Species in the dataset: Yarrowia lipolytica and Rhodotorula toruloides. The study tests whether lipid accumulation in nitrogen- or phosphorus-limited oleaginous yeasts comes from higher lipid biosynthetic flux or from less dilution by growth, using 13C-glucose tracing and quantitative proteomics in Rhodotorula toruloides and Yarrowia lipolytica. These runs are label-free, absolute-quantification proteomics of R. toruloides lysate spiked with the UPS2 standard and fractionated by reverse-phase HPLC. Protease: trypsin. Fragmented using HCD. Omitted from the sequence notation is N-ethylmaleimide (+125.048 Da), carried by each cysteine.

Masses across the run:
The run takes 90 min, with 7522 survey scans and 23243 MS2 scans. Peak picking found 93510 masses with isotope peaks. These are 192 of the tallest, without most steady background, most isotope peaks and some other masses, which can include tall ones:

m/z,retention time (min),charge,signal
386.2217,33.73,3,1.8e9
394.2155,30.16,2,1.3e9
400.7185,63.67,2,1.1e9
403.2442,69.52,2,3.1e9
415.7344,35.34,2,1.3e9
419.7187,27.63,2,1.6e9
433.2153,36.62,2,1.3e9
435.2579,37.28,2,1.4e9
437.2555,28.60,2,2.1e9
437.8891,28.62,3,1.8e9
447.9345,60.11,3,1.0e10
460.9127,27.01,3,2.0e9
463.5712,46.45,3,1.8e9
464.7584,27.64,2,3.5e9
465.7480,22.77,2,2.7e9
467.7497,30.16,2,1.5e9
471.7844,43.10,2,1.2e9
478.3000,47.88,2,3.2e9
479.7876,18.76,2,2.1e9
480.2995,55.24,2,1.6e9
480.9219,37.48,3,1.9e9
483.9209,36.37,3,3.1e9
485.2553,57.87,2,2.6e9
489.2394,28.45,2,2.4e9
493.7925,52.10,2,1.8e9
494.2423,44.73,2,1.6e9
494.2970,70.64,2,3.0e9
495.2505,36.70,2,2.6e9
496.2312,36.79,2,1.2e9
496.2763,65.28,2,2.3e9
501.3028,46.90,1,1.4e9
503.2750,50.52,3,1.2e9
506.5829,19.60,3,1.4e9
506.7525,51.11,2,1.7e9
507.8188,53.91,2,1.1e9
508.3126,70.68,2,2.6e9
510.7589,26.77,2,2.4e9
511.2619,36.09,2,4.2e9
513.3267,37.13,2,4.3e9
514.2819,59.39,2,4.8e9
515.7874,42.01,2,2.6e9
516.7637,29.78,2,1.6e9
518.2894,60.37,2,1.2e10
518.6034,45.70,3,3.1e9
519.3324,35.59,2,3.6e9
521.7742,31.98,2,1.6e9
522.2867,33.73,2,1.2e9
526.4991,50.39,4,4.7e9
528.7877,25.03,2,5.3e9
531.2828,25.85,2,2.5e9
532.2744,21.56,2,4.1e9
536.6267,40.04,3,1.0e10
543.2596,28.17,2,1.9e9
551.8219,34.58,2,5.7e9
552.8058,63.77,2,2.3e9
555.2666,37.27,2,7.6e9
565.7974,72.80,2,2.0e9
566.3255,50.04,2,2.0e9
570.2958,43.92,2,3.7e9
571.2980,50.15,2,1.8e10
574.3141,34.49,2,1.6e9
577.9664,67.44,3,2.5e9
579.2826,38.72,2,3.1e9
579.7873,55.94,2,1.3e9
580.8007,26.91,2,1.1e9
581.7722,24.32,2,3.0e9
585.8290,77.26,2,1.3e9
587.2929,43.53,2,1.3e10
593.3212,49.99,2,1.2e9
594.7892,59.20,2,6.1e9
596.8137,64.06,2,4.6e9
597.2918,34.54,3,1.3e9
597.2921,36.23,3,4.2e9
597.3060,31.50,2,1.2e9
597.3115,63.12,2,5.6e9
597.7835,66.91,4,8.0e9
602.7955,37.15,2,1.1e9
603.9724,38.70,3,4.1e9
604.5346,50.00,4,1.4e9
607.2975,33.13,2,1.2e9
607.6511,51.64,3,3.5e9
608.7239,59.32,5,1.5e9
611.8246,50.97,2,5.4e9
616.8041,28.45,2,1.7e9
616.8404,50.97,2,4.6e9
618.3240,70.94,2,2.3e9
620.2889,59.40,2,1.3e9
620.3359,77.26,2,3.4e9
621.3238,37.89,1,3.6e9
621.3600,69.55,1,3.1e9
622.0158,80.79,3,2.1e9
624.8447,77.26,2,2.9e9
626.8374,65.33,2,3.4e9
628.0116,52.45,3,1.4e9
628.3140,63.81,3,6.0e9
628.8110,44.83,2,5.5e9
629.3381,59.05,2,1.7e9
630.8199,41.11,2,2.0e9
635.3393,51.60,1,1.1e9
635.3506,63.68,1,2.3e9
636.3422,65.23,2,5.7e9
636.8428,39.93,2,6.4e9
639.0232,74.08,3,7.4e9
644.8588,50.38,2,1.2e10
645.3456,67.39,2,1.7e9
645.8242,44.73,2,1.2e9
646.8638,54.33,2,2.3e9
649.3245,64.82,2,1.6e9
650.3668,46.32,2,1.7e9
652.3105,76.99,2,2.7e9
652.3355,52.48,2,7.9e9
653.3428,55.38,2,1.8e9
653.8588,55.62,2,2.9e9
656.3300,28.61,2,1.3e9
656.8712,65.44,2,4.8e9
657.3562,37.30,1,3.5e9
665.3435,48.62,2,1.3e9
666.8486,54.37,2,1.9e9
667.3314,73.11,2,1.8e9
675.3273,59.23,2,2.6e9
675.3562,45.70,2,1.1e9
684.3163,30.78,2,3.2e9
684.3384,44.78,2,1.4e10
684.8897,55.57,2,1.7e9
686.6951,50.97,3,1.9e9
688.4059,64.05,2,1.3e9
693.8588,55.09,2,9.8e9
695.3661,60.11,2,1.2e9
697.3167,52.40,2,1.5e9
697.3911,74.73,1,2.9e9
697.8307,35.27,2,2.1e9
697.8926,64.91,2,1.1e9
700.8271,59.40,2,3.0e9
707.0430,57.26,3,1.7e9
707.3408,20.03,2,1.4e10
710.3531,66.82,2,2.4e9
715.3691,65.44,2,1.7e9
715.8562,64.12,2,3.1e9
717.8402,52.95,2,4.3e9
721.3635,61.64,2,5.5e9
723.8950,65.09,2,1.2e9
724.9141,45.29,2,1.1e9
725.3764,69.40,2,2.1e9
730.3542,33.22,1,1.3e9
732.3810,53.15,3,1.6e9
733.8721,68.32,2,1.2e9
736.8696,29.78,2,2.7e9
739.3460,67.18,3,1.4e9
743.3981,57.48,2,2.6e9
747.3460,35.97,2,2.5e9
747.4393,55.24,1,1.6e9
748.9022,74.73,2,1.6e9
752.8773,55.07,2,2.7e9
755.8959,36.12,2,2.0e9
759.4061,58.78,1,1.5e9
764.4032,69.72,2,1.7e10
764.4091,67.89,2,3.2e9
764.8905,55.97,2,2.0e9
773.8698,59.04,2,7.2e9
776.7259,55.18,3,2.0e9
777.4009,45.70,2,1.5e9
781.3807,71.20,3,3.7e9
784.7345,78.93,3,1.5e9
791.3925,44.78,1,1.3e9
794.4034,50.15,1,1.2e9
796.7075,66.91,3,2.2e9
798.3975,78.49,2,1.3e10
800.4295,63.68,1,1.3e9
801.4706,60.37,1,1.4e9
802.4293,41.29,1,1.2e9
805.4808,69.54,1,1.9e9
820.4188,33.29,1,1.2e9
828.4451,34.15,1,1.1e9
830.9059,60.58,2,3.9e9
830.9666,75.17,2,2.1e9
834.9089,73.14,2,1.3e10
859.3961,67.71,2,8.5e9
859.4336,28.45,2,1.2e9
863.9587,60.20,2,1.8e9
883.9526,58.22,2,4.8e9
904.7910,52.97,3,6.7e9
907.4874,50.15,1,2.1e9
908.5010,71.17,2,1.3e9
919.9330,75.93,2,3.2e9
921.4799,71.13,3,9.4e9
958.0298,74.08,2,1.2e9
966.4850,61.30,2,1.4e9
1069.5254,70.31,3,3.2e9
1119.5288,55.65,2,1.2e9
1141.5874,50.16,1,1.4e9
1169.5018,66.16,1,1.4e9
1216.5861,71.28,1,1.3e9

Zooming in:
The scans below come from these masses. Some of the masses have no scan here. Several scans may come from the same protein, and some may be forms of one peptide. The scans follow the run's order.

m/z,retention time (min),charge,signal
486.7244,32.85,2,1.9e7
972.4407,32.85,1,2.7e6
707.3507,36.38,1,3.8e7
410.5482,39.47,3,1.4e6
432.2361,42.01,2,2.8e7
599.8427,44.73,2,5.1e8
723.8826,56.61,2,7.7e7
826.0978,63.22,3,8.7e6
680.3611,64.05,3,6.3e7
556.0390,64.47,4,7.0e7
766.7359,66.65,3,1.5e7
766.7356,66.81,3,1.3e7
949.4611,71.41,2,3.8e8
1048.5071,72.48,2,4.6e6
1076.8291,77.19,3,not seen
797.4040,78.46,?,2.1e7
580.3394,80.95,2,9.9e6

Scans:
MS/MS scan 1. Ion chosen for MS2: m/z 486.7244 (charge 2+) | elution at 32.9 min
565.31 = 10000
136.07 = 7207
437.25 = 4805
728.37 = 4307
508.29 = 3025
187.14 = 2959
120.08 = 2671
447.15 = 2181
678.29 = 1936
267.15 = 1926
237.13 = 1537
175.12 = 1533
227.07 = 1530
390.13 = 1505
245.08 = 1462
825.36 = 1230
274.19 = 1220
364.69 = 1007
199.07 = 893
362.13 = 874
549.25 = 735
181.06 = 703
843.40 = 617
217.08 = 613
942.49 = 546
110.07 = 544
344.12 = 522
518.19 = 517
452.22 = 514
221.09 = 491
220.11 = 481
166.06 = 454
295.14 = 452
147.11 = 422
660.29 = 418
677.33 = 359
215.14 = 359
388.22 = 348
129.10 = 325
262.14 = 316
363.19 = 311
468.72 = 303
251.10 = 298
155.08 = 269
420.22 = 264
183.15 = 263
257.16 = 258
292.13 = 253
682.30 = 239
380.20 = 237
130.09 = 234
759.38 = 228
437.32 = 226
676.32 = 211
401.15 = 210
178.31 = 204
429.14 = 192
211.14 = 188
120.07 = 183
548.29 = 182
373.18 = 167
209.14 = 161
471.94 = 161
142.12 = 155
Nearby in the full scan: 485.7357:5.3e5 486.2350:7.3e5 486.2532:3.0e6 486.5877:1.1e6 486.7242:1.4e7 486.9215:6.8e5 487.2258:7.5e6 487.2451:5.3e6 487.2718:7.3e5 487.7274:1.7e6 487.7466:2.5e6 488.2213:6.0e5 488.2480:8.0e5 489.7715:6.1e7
Ranking:
- EDYGAYVR [99%]
From: BY PROTMAP: gi|472581969|gb|EMS19677.1| NmrA family transcriptional regulator [Rhodosporidium toruloides NP11] gi|647395016|emb|CDR36252.1| RHTO0S01e17568g1_1 [Rhodosporidium toruloides] (FGENESH: predicted gene_1.798, A0A0K3C8J1)
Fragment ions:
175.12	y1
274.19	y2
437.25	y3
508.29	y4
565.31	y5
728.37	y6
364.69	y6++
843.40	y7
245.08	b2
257.16	y2-NH3
420.22	y3-NH3
548.29	y5-NH3
227.07	b2-H2O
390.13	b3-H2O
447.15	b4-H2O
518.19	b5-H2O
217.08	a2
221.09	internal YG
292.13	internal YGA
136.07	immonium Y

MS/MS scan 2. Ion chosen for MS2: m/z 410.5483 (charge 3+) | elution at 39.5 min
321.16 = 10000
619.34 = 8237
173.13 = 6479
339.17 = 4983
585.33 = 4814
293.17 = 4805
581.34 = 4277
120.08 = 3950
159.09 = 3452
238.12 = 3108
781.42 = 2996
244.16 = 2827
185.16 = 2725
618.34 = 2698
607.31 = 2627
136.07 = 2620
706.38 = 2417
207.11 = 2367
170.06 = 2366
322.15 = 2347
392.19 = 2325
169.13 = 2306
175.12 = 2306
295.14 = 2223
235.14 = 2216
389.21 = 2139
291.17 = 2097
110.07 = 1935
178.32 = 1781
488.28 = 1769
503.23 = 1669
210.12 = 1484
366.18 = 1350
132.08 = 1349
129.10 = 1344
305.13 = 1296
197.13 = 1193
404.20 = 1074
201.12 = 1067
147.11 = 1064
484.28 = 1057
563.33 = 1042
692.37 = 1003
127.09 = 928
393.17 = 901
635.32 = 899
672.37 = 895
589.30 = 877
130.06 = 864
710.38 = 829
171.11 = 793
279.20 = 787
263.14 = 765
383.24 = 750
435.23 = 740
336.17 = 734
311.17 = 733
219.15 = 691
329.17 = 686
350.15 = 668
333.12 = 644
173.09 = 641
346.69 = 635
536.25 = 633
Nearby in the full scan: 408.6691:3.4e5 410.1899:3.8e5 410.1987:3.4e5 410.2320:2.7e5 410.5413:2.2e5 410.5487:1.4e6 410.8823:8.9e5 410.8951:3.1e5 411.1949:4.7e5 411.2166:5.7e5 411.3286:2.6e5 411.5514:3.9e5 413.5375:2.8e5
Ranking:
- WYVAEPTHVK [99%]
From: 60S ribosomal protein L6 (B0I71DRAFT_128967, A0A1D8NK95, Yarrowia lipolytica)
Fragment ions:
147.11	y1
383.24	y3
484.28	y4
581.34	y5
291.17	y5++
710.38	y6
781.42	y7
350.15	b2
129.10	y1-H2O
563.33	y5-H2O
692.37	y6-H2O
346.69	y6-H2O++
322.15	a2
336.17	internal PTH
435.23	internal PTHV
110.07	immonium H
136.07	immonium Y
159.09	immonium W

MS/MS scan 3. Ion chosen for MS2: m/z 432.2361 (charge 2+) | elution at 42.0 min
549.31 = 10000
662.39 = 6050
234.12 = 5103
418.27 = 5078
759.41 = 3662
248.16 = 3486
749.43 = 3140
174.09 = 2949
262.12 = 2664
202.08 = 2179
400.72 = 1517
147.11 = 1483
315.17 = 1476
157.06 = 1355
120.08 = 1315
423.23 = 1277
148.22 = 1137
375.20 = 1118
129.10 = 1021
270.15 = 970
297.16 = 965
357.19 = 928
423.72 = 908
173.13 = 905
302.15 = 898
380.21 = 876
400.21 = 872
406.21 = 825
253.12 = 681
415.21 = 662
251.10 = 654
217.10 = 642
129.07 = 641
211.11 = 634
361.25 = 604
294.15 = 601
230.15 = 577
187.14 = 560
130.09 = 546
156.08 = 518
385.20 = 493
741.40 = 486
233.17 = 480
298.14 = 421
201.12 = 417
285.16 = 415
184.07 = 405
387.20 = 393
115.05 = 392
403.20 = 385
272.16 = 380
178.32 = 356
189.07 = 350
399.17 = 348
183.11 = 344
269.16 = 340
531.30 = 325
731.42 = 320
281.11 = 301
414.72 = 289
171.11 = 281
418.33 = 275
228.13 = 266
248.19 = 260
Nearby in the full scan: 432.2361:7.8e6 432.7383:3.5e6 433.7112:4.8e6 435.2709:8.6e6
Ranking:
- NSLMGLTK [99%]
From: Uncharacterized protein (FGENESH: predicted gene_6.70, A0A0K3CFG6)
Fragment ions:
147.11	y1
248.16	y2
361.25	y3
418.27	y4
549.31	y5
662.39	y6
749.43	y7
202.08	b2
315.17	b3
129.10	y1-H2O
130.09	y1-NH3
230.15	y2-H2O
201.12	y4-NH3++
531.30	y5-H2O
731.42	y7-H2O
184.07	b2-H2O
297.16	b3-H2O
298.14	b3-NH3
174.09	a2
423.23	parent-H2O++
423.72	parent-NH3++
171.11	internal GL
189.07	internal MG
272.16	internal GLT
302.15	internal LMG
403.20	internal MGLT

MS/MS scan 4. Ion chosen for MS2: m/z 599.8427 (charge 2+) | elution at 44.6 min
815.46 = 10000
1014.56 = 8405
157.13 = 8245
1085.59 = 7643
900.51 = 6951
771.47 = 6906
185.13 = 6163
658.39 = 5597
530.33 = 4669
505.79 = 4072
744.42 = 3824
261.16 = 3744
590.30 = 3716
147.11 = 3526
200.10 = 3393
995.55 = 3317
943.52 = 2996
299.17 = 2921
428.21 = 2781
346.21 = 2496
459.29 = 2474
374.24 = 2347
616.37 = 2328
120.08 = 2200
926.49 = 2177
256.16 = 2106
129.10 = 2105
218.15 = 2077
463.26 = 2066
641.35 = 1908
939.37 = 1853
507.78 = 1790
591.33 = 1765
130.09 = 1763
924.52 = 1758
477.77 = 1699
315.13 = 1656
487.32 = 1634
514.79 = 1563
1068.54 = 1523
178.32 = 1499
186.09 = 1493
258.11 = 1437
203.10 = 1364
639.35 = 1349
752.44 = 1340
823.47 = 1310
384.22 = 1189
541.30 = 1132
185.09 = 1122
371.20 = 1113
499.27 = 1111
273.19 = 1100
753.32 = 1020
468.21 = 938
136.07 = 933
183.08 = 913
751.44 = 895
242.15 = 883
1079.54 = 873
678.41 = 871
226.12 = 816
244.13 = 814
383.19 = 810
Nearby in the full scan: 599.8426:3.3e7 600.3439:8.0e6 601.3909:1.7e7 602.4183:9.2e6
Ranking:
- IGQELQALQAK [99%]
From: BY PROTMAP: gi|647403067|emb|CDR49241.1| RHTO0S24e01596g1_1 [Rhodosporidium toruloides] (FGENESH: predicted gene_9.455, A0A0K3CJY3)
Fragment ions:
147.11	y1
218.15	y2
346.21	y3
459.29	y4
530.33	y5
658.39	y6
771.47	y7
900.51	y8
514.79	y9++
1085.59	y10
299.17	b3
428.21	b4
541.30	b5
129.10	y1-H2O
130.09	y1-NH3
505.79	y9-H2O++
591.33	parent-NH3++
315.13	internal GQE
384.22	internal ALQA

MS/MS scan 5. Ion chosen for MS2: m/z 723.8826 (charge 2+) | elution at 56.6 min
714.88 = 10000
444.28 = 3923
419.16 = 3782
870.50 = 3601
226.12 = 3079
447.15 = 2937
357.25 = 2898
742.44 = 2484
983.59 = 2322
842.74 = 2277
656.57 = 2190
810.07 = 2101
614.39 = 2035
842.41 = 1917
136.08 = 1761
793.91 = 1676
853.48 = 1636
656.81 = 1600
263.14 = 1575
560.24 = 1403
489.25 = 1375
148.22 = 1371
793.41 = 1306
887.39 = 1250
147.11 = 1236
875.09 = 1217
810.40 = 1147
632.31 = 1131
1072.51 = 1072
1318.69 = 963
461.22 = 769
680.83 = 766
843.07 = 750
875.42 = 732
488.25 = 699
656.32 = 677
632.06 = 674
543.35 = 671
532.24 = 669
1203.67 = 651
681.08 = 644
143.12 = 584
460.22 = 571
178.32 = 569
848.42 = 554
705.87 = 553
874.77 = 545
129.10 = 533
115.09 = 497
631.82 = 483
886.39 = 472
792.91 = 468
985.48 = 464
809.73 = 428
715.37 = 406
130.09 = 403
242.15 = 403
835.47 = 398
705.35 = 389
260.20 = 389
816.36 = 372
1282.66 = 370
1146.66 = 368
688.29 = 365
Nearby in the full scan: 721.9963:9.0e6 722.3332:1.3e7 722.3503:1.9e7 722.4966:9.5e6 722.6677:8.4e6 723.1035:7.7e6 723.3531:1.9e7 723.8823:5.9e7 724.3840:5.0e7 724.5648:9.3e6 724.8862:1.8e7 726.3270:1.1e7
Ranking:
- QDGYLQQAVSPLK [99%]
From: Methylenetetrahydrofolate dehydrogenase (FGENESH: predicted gene_2.630, A0A0K3CAM5)
Fragment ions:
147.11	y1
260.20	y2
357.25	y3
444.28	y4
543.35	y5
614.39	y6
742.44	y7
870.50	y8
983.59	y9
1146.66	y10
1203.67	y11
1318.69	y12
129.10	y1-H2O
130.09	y1-NH3
853.48	y8-NH3
447.15	b4-NH3
560.24	b5-NH3
688.29	b6-NH3
886.39	b8-H2O
887.39	b8-NH3
985.48	b9-H2O
1072.51	b10-H2O
714.88	parent-H2O++
715.37	parent-NH3++
242.15	internal LQ
136.08	immonium Y

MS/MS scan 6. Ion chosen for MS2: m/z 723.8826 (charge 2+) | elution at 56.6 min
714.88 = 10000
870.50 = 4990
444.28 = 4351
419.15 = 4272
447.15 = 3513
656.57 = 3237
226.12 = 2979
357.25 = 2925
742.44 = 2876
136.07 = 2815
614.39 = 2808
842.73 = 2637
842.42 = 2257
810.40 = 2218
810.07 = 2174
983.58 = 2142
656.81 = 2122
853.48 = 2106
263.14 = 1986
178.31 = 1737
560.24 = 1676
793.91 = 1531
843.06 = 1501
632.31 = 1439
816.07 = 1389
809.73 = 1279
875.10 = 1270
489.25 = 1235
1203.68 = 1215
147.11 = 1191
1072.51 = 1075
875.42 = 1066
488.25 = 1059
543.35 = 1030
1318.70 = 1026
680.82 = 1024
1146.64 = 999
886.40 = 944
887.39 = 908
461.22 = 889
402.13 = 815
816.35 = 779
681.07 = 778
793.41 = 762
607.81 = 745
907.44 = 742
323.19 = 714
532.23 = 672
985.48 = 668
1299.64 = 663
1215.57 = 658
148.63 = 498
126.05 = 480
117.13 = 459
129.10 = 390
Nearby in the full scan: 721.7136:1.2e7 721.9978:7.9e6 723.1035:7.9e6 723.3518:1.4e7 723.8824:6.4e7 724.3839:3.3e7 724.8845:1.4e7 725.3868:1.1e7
The same precursor as scan 5 and at about the same time. Shared peaks include scan 5's y5, y6, y7, y8, y9, y10, y11 and y12.
Ranking:
- QDGYLQQAVSPLK [99%]
From: Methylenetetrahydrofolate dehydrogenase (FGENESH: predicted gene_2.630, A0A0K3CAM5)
Fragment ions:
147.11	y1
357.25	y3
444.28	y4
543.35	y5
614.39	y6
742.44	y7
870.50	y8
983.58	y9
1146.64	y10
1203.68	y11
1318.70	y12
129.10	y1-H2O
853.48	y8-NH3
447.15	b4-NH3
560.24	b5-NH3
816.35	b7-NH3
886.40	b8-H2O
887.39	b8-NH3
1072.51	b10-H2O
714.88	parent-H2O++
136.07	immonium Y

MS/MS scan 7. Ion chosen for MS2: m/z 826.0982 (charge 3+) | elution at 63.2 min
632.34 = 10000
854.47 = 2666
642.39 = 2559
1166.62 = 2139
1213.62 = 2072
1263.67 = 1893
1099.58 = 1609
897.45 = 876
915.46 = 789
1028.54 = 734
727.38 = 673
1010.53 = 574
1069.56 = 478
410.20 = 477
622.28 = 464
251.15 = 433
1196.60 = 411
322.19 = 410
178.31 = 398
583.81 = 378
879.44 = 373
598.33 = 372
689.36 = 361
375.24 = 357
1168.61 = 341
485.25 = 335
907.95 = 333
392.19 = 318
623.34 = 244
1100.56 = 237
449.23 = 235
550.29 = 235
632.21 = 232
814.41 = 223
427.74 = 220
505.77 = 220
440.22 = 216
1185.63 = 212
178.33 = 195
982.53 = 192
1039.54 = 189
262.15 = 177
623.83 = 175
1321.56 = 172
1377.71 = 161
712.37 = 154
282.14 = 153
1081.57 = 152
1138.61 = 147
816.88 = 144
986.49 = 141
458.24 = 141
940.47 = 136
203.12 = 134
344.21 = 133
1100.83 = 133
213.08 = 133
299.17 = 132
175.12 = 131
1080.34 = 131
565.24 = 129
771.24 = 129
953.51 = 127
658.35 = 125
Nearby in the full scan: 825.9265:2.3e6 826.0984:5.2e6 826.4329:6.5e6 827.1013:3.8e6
Ranking:
- LHAYLESTLANPPSQPDPAVLSR [99%]
From: BY PROTMAP: gi|647403067|emb|CDR49241.1| RHTO0S24e01596g1_1 [Rhodosporidium toruloides] (FGENESH: predicted gene_9.455, A0A0K3CJY3)
Fragment ions:
175.12	y1
262.15	y2
375.24	y3
642.39	y6
854.47	y8
427.74	y8++
982.53	y9
1069.56	y10
1166.62	y11
583.81	y11++
1263.67	y12
632.34	y12++
1377.71	y13
689.36	y13++
251.15	b2
322.19	b3
485.25	b4
598.33	b5
727.38	b6
814.41	b7
915.46	b8
1028.54	b9
1099.58	b10
550.29	b10++
1213.62	b11
623.34	y12-H2O++
623.83	y12-NH3++
897.45	b8-H2O
449.23	b8-H2O++
1010.53	b9-H2O
505.77	b9-H2O++
1081.57	b10-H2O
1196.60	b11-NH3
1185.63	a11
213.08	internal PD
282.14	internal PPS
299.17	internal LAN
410.20	internal PPSQ
622.28	internal PPSQPD

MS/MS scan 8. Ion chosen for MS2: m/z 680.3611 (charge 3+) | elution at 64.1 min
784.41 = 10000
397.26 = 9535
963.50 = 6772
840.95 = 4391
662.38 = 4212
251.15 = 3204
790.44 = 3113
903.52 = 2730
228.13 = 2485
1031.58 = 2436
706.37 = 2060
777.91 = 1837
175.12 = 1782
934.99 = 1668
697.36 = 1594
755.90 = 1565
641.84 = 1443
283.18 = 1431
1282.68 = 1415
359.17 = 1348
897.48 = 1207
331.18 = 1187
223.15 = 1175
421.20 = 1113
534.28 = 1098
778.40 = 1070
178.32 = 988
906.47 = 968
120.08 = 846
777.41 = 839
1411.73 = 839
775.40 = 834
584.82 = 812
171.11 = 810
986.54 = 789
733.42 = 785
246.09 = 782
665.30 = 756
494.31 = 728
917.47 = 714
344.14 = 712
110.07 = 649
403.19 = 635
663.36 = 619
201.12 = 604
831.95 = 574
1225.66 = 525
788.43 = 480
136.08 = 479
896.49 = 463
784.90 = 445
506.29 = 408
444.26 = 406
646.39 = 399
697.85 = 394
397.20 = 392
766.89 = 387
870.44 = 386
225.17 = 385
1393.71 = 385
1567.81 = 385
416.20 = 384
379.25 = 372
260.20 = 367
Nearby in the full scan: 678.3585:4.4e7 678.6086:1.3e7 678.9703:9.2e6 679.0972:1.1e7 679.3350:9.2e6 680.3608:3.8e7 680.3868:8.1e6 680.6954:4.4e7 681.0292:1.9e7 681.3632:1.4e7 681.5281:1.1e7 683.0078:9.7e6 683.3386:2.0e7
Ranking:
- IGGMLGVEGGHQLGSSLSAIR [65%]
- IGGMLGVEGGHQIGSSLSAIR [35%]
The sequence fits with Ile and with Leu.
From: Dipeptidase (FGENESH: predicted gene_2.319, A0A0K3C6L1)
Fragment ions for the leading candidate:
175.12	y1
646.39	y6
733.42	y7
790.44	y8
903.52	y9
1031.58	y10
584.82	y11++
1225.66	y12
1282.68	y13
641.84	y13++
1411.73	y14
706.37	y14++
755.90	y15++
1567.81	y16
784.41	y16++
840.95	y17++
906.47	y18++
934.99	y19++
963.50	y20++
171.11	b2
228.13	b3
359.17	b4
697.36	y14-H2O++
697.85	y14-NH3++
775.40	y16-H2O++
831.95	y17-H2O++
897.48	y18-H2O++
331.18	a4
201.12	internal SL
246.09	internal GGM
110.07	immonium H

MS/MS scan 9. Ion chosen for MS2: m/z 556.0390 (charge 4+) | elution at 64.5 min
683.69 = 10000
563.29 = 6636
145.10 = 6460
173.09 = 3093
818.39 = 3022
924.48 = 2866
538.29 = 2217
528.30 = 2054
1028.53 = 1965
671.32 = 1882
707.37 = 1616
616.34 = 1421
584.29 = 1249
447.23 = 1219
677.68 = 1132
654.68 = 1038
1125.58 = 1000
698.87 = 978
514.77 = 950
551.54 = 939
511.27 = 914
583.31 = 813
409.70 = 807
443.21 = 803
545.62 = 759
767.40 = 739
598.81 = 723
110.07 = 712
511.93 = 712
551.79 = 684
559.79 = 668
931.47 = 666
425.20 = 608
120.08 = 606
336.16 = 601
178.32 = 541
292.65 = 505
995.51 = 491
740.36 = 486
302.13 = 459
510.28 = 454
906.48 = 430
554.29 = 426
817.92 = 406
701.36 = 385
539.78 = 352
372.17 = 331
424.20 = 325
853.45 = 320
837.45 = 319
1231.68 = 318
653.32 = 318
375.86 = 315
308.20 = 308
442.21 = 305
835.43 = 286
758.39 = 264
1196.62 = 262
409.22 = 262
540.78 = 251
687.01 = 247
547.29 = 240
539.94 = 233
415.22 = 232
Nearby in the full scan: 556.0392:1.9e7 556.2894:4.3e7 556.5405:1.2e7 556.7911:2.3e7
Ranking:
- TASDVLTHSLAPPIFSHSNAR [99%]
From: Dipeptidase (FGENESH: predicted gene_2.319, A0A0K3C6L1)
Fragment ions:
447.23	y4
584.29	y5
292.65	y5++
671.32	y6
336.16	y6++
818.39	y7
409.70	y7++
931.47	y8
1028.53	y9
514.77	y9++
1125.58	y10
563.29	y10++
375.86	y10+++
1196.62	y11
598.81	y11++
698.87	y13++
767.40	y14++
511.93	y14+++
817.92	y15++
545.62	y15+++
583.31	y16+++
616.34	y17+++
654.68	y18+++
683.69	y19+++
707.37	y20+++
173.09	b2
653.32	y6-H2O
554.29	y10-H2O++
758.39	y14-H2O++
539.78	b11-H2O++
145.10	a2
551.54	parent-H2O++++
551.79	parent-NH3++++
302.13	internal SDV
308.20	internal PPI
110.07	immonium H
120.08	immonium F

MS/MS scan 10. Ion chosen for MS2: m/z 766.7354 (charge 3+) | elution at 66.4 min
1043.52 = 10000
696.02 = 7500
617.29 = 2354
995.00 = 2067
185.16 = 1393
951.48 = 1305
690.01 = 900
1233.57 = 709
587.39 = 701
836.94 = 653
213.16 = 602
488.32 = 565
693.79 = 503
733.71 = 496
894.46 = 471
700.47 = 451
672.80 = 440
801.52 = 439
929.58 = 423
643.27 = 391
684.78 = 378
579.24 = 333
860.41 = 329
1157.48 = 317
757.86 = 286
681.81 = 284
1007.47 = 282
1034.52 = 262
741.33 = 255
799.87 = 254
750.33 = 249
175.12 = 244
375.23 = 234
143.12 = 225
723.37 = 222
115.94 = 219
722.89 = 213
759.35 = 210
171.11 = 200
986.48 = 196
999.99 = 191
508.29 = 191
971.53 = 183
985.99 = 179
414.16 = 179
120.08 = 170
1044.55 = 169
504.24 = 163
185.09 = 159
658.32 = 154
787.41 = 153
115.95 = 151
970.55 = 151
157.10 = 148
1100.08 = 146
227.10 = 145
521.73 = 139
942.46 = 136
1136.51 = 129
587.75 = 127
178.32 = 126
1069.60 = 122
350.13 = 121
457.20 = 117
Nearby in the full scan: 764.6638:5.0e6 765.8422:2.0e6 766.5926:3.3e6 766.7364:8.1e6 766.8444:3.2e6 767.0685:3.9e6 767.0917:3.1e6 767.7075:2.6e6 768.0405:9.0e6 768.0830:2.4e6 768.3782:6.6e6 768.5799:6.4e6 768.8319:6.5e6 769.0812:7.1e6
Ranking:
- VLPSNDVERDEDQTLVLSLR [99%]
From: BY PROTMAP: gi|647403067|emb|CDR49241.1| RHTO0S24e01596g1_1 [Rhodosporidium toruloides] (FGENESH: predicted gene_9.455, A0A0K3CJY3)
Fragment ions:
175.12	y1
375.23	y3
488.32	y4
587.39	y5
700.47	y6
801.52	y7
929.58	y8
722.89	y12++
787.41	y13++
836.94	y14++
894.46	y15++
951.48	y16++
995.00	y17++
1043.52	y18++
696.02	y18+++
733.71	y19+++
213.16	b2
799.87	b14++
985.99	y17-H2O++
986.48	y17-NH3++
1034.52	y18-H2O++
185.16	a2
157.10	internal PS-CO
185.09	internal PS
414.16	internal PSND

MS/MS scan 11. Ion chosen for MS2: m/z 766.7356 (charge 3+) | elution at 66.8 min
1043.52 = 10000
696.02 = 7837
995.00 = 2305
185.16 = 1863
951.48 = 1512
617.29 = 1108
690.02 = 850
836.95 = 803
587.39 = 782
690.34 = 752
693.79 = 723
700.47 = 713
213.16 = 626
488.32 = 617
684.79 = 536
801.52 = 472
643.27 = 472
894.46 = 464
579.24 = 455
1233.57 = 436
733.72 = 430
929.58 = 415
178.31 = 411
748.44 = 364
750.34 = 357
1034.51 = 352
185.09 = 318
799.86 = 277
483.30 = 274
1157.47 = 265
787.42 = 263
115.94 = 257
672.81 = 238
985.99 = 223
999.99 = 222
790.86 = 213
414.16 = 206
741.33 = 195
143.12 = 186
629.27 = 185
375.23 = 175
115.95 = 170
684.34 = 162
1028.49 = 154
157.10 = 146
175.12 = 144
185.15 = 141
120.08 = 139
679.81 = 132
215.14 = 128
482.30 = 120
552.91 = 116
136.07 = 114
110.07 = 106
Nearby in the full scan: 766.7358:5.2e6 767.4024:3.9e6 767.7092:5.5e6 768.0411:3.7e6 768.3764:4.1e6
Same precursor as scan 10 and at about the same time. Recurring here: that scan's y13++, y14++, y15++, y16++, y17++, y18++, y18+++ and y19+++.
Ranking:
- VLPSNDVERDEDQTLVLSLR [99%]
From: BY PROTMAP: gi|647403067|emb|CDR49241.1| RHTO0S24e01596g1_1 [Rhodosporidium toruloides] (FGENESH: predicted gene_9.455, A0A0K3CJY3)
Fragment ions:
175.12	y1
375.23	y3
488.32	y4
587.39	y5
700.47	y6
801.52	y7
929.58	y8
787.42	y13++
836.95	y14++
894.46	y15++
951.48	y16++
995.00	y17++
1043.52	y18++
696.02	y18+++
733.72	y19+++
213.16	b2
799.86	b14++
985.99	y17-H2O++
1034.51	y18-H2O++
790.86	b14-H2O++
185.16	a2
157.10	internal PS-CO
185.09	internal PS
215.14	internal TL
414.16	internal PSND

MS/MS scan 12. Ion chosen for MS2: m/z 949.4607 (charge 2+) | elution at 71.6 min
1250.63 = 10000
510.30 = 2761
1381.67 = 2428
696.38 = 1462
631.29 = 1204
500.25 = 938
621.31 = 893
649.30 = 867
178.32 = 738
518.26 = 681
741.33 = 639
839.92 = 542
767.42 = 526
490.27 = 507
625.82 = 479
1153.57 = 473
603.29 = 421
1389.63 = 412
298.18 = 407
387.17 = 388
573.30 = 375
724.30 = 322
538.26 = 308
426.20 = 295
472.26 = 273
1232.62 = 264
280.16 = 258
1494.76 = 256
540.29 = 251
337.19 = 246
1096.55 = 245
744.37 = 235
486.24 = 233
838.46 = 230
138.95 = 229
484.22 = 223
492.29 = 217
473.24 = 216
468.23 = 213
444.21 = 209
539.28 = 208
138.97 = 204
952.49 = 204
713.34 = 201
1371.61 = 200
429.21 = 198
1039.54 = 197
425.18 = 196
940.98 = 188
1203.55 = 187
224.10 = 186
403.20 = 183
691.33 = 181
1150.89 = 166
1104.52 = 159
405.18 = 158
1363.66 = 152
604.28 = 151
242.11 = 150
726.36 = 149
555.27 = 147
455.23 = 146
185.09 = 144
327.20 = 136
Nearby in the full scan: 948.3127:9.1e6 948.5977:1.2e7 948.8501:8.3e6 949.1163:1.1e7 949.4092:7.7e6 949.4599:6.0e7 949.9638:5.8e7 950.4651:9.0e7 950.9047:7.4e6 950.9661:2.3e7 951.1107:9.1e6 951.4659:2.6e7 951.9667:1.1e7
Ranking: unknown

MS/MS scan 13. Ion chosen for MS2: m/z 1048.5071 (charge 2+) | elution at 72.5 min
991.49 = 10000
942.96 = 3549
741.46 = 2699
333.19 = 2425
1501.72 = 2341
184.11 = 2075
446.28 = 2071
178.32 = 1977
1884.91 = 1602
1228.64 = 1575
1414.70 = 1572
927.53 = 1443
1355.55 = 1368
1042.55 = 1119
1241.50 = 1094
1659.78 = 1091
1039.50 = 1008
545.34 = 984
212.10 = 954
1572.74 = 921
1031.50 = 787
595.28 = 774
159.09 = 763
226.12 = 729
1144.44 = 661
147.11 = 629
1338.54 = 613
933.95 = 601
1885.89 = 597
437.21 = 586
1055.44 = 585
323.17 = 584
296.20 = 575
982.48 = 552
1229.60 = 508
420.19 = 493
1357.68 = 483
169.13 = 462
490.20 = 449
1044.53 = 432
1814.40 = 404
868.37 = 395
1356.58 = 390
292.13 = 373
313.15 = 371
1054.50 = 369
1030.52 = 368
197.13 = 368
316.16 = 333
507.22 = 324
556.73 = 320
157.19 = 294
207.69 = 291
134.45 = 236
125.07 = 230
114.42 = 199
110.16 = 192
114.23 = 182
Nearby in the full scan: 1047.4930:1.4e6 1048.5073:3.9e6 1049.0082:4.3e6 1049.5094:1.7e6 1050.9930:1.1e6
Ranking:
- NPPQSASGEWDGEPVVLWK [99%]
From: BY PROTMAP: gi|342318895|gb|EGU10851.1| putative Aif protein [Rhodotorula glutinis ATCC 204091] (FGENESH: predicted gene_15.162, A0A0K3CRB6)
Fragment ions:
147.11	y1
333.19	y2
446.28	y3
545.34	y4
741.46	y6
927.53	y8
1042.55	y9
1228.64	y10
1357.68	y11
1414.70	y12
1501.72	y13
1659.78	y15
1884.91	y17
942.96	y17++
991.49	y18++
212.10	b2
437.21	b4
595.28	b6
868.37	b9
1355.55	b13
316.16	y2-NH3
933.95	y17-H2O++
982.48	y18-H2O++
292.13	b3-NH3
420.19	b4-NH3
507.22	b5-NH3
184.11	a2
1039.50	parent-H2O++
169.13	internal PV-CO
197.13	internal PV
226.12	internal PQ
296.20	internal PVV
313.15	internal PQS
323.17	internal PPQ
159.09	immonium W

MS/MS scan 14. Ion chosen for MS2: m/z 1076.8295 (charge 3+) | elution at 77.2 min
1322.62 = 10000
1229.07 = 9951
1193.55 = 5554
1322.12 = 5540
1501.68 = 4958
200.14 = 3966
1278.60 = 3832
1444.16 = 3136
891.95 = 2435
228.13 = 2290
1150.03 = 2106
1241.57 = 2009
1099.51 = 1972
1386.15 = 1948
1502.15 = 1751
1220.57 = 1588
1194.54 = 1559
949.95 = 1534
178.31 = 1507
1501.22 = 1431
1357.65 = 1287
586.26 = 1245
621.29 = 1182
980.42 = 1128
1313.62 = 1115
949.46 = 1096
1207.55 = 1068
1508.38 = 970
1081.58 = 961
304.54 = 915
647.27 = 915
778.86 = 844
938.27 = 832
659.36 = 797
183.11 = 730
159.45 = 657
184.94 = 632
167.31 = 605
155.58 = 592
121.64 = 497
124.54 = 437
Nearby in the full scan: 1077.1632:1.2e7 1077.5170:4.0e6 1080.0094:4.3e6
Ranking:
- NLDDGASVASTANDDLLSLDGMSTMGSTTGRR [90%]
From: BY PROTMAP: gi|647403067|emb|CDR49241.1| RHTO0S24e01596g1_1 [Rhodosporidium toruloides] (FGENESH: predicted gene_9.455, A0A0K3CJY3)
Fragment ions:
1241.57	y12
621.29	y12++
778.86	y15++
891.95	y17++
949.46	y18++
1099.51	y21++
1150.03	y22++
1193.55	y23++
1229.07	y24++
1278.60	y25++
1322.12	y26++
1357.65	y27++
1386.15	y28++
228.13	b2
659.36	y6-H2O
1220.57	y24-NH3++
1313.62	y26-NH3++
200.14	a2
949.95	y18++ isotope
1322.62	y26++ isotope

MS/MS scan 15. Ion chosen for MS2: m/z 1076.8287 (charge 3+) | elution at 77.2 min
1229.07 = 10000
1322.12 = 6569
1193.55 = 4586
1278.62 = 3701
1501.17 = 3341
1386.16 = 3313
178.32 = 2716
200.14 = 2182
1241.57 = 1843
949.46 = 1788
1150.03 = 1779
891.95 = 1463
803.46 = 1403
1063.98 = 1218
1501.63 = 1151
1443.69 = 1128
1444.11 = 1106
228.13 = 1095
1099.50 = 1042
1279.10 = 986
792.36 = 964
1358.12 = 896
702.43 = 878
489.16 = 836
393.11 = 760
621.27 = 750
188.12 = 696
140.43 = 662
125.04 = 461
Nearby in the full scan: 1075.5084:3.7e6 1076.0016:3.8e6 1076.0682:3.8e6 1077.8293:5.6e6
The same precursor as scan 14 and at about the same time. Shared peaks include that scan's y18++, y21++, y22++, y23++, y24++, y25++, y26++ and y28++.
Ranking:
- NLDDGASVASTANDDLLSLDGMSTMGSTTGRR [90%]
From: BY PROTMAP: gi|647403067|emb|CDR49241.1| RHTO0S24e01596g1_1 [Rhodosporidium toruloides] (FGENESH: predicted gene_9.455, A0A0K3CJY3)
Fragment ions:
1241.57	y12
891.95	y17++
949.46	y18++
1063.98	y20++
1099.50	y21++
1150.03	y22++
1193.55	y23++
1229.07	y24++
1278.62	y25++
1322.12	y26++
1386.16	y28++
1501.17	y30++
228.13	b2
200.14	a2

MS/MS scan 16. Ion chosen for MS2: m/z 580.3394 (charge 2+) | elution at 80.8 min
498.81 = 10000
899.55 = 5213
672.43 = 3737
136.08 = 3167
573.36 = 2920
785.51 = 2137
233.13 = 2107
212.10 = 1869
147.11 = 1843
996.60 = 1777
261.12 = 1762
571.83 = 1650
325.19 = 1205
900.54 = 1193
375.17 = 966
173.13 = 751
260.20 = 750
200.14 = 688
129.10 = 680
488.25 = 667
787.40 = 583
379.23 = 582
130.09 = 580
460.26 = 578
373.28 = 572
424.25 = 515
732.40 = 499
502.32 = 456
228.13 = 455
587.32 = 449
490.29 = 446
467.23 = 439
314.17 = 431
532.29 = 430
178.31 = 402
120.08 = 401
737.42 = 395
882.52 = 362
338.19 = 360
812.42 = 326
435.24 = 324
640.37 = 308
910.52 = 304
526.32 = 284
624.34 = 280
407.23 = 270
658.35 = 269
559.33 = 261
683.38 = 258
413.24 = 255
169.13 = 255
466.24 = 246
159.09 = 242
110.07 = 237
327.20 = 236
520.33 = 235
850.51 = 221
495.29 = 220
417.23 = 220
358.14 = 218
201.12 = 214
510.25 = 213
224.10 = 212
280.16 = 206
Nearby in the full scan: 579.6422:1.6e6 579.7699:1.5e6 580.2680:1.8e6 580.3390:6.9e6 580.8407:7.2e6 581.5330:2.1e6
Ranking:
- YPNLVAELIK [99%]
From: Dipeptidase (FGENESH: predicted gene_2.319, A0A0K3C6L1)
Fragment ions:
147.11	y1
260.20	y2
373.28	y3
502.32	y4
573.36	y5
672.43	y6
785.51	y7
899.55	y8
996.60	y9
498.81	y9++
261.12	b2
375.17	b3
488.25	b4
587.32	b5
658.35	b6
787.40	b7
129.10	y1-H2O
130.09	y1-NH3
490.29	y9-NH3++
358.14	b3-NH3
233.13	a2
460.26	a4
559.33	a5
571.83	parent-NH3++
200.14	internal NL-CO
212.10	internal PN
228.13	internal NL
314.17	internal AEL
325.19	internal PNL
327.20	internal NLV
413.24	internal LVAE
424.25	internal PNLV
495.29	internal PNLVA
624.34	internal PNLVAE
136.08	immonium Y

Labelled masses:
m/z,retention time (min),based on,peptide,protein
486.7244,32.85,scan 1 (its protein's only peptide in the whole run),EDYGAYVR,BY PROTMAP: gi|472581969|gb|EMS19677.1| NmrA family transcriptional regulator [Rhodosporidium toruloides NP11] gi|647395016|emb|CDR36252.1| RHTO0S01e17568g1_1 [Rhodosporidium toruloides] (A0A0K3C8J1) (rests on one peptide)
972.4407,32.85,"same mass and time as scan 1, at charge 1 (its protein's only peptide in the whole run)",EDYGAYVR,BY PROTMAP: gi|472581969|gb|EMS19677.1| NmrA family transcriptional regulator [Rhodosporidium toruloides NP11] gi|647395016|emb|CDR36252.1| RHTO0S01e17568g1_1 [Rhodosporidium toruloides] (A0A0K3C8J1) (rests on one peptide)
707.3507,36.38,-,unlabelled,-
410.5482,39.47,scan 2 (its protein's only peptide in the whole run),WYVAEPTHVK,60S ribosomal protein L6 (A0A1D8NK95) (rests on one peptide)
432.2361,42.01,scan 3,NSLMGLTK,Uncharacterized protein (A0A0K3CFG6)
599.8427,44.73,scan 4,IGQELQALQAK,BY PROTMAP: gi|647403067|emb|CDR49241.1| RHTO0S24e01596g1_1 [Rhodosporidium toruloides] (A0A0K3CJY3)
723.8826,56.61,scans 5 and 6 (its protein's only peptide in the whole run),QDGYLQQAVSPLK,Methylenetetrahydrofolate dehydrogenase (A0A0K3CAM5) (rests on one peptide)
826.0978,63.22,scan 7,LHAYLESTLANPPSQPDPAVLSR,BY PROTMAP: gi|647403067|emb|CDR49241.1| RHTO0S24e01596g1_1 [Rhodosporidium toruloides] (A0A0K3CJY3)
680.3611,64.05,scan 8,IGGMLGVEGGHQLGSSLSAIR (I or L uncertain),Dipeptidase (A0A0K3C6L1)
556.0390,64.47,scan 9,TASDVLTHSLAPPIFSHSNAR,Dipeptidase (A0A0K3C6L1)
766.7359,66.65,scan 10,VLPSNDVERDEDQTLVLSLR,BY PROTMAP: gi|647403067|emb|CDR49241.1| RHTO0S24e01596g1_1 [Rhodosporidium toruloides] (A0A0K3CJY3)
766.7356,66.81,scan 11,VLPSNDVERDEDQTLVLSLR,BY PROTMAP: gi|647403067|emb|CDR49241.1| RHTO0S24e01596g1_1 [Rhodosporidium toruloides] (A0A0K3CJY3)
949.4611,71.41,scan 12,unlabelled,-
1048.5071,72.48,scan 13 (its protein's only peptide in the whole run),NPPQSASGEWDGEPVVLWK,BY PROTMAP: gi|342318895|gb|EGU10851.1| putative Aif protein [Rhodotorula glutinis ATCC 204091] (A0A0K3CRB6) (rests on one peptide)
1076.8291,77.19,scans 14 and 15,NLDDGASVASTANDDLLSLDGMSTMGSTTGRR,BY PROTMAP: gi|647403067|emb|CDR49241.1| RHTO0S24e01596g1_1 [Rhodosporidium toruloides] (A0A0K3CJY3)
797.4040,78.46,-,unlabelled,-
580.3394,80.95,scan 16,YPNLVAELIK,Dipeptidase (A0A0K3C6L1)

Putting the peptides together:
- Scans 4, 7, 10, 11, 14 and 15: 4 peptides of BY PROTMAP: gi|647403067|emb|CDR49241.1| RHTO0S24e01596g1_1 [Rhodosporidium toruloides] (FGENESH: predicted gene_9.455, A0A0K3CJY3). These scans cover residues 7-29, 1529-1560, 1829-1848 and 1966-1976 of its 2101 residues.
- Scans 8, 9 and 16: 3 peptides of Dipeptidase (FGENESH: predicted gene_2.319, A0A0K3C6L1). These scans cover residues 193-213, 279-299 and 413-422 of its 476 residues.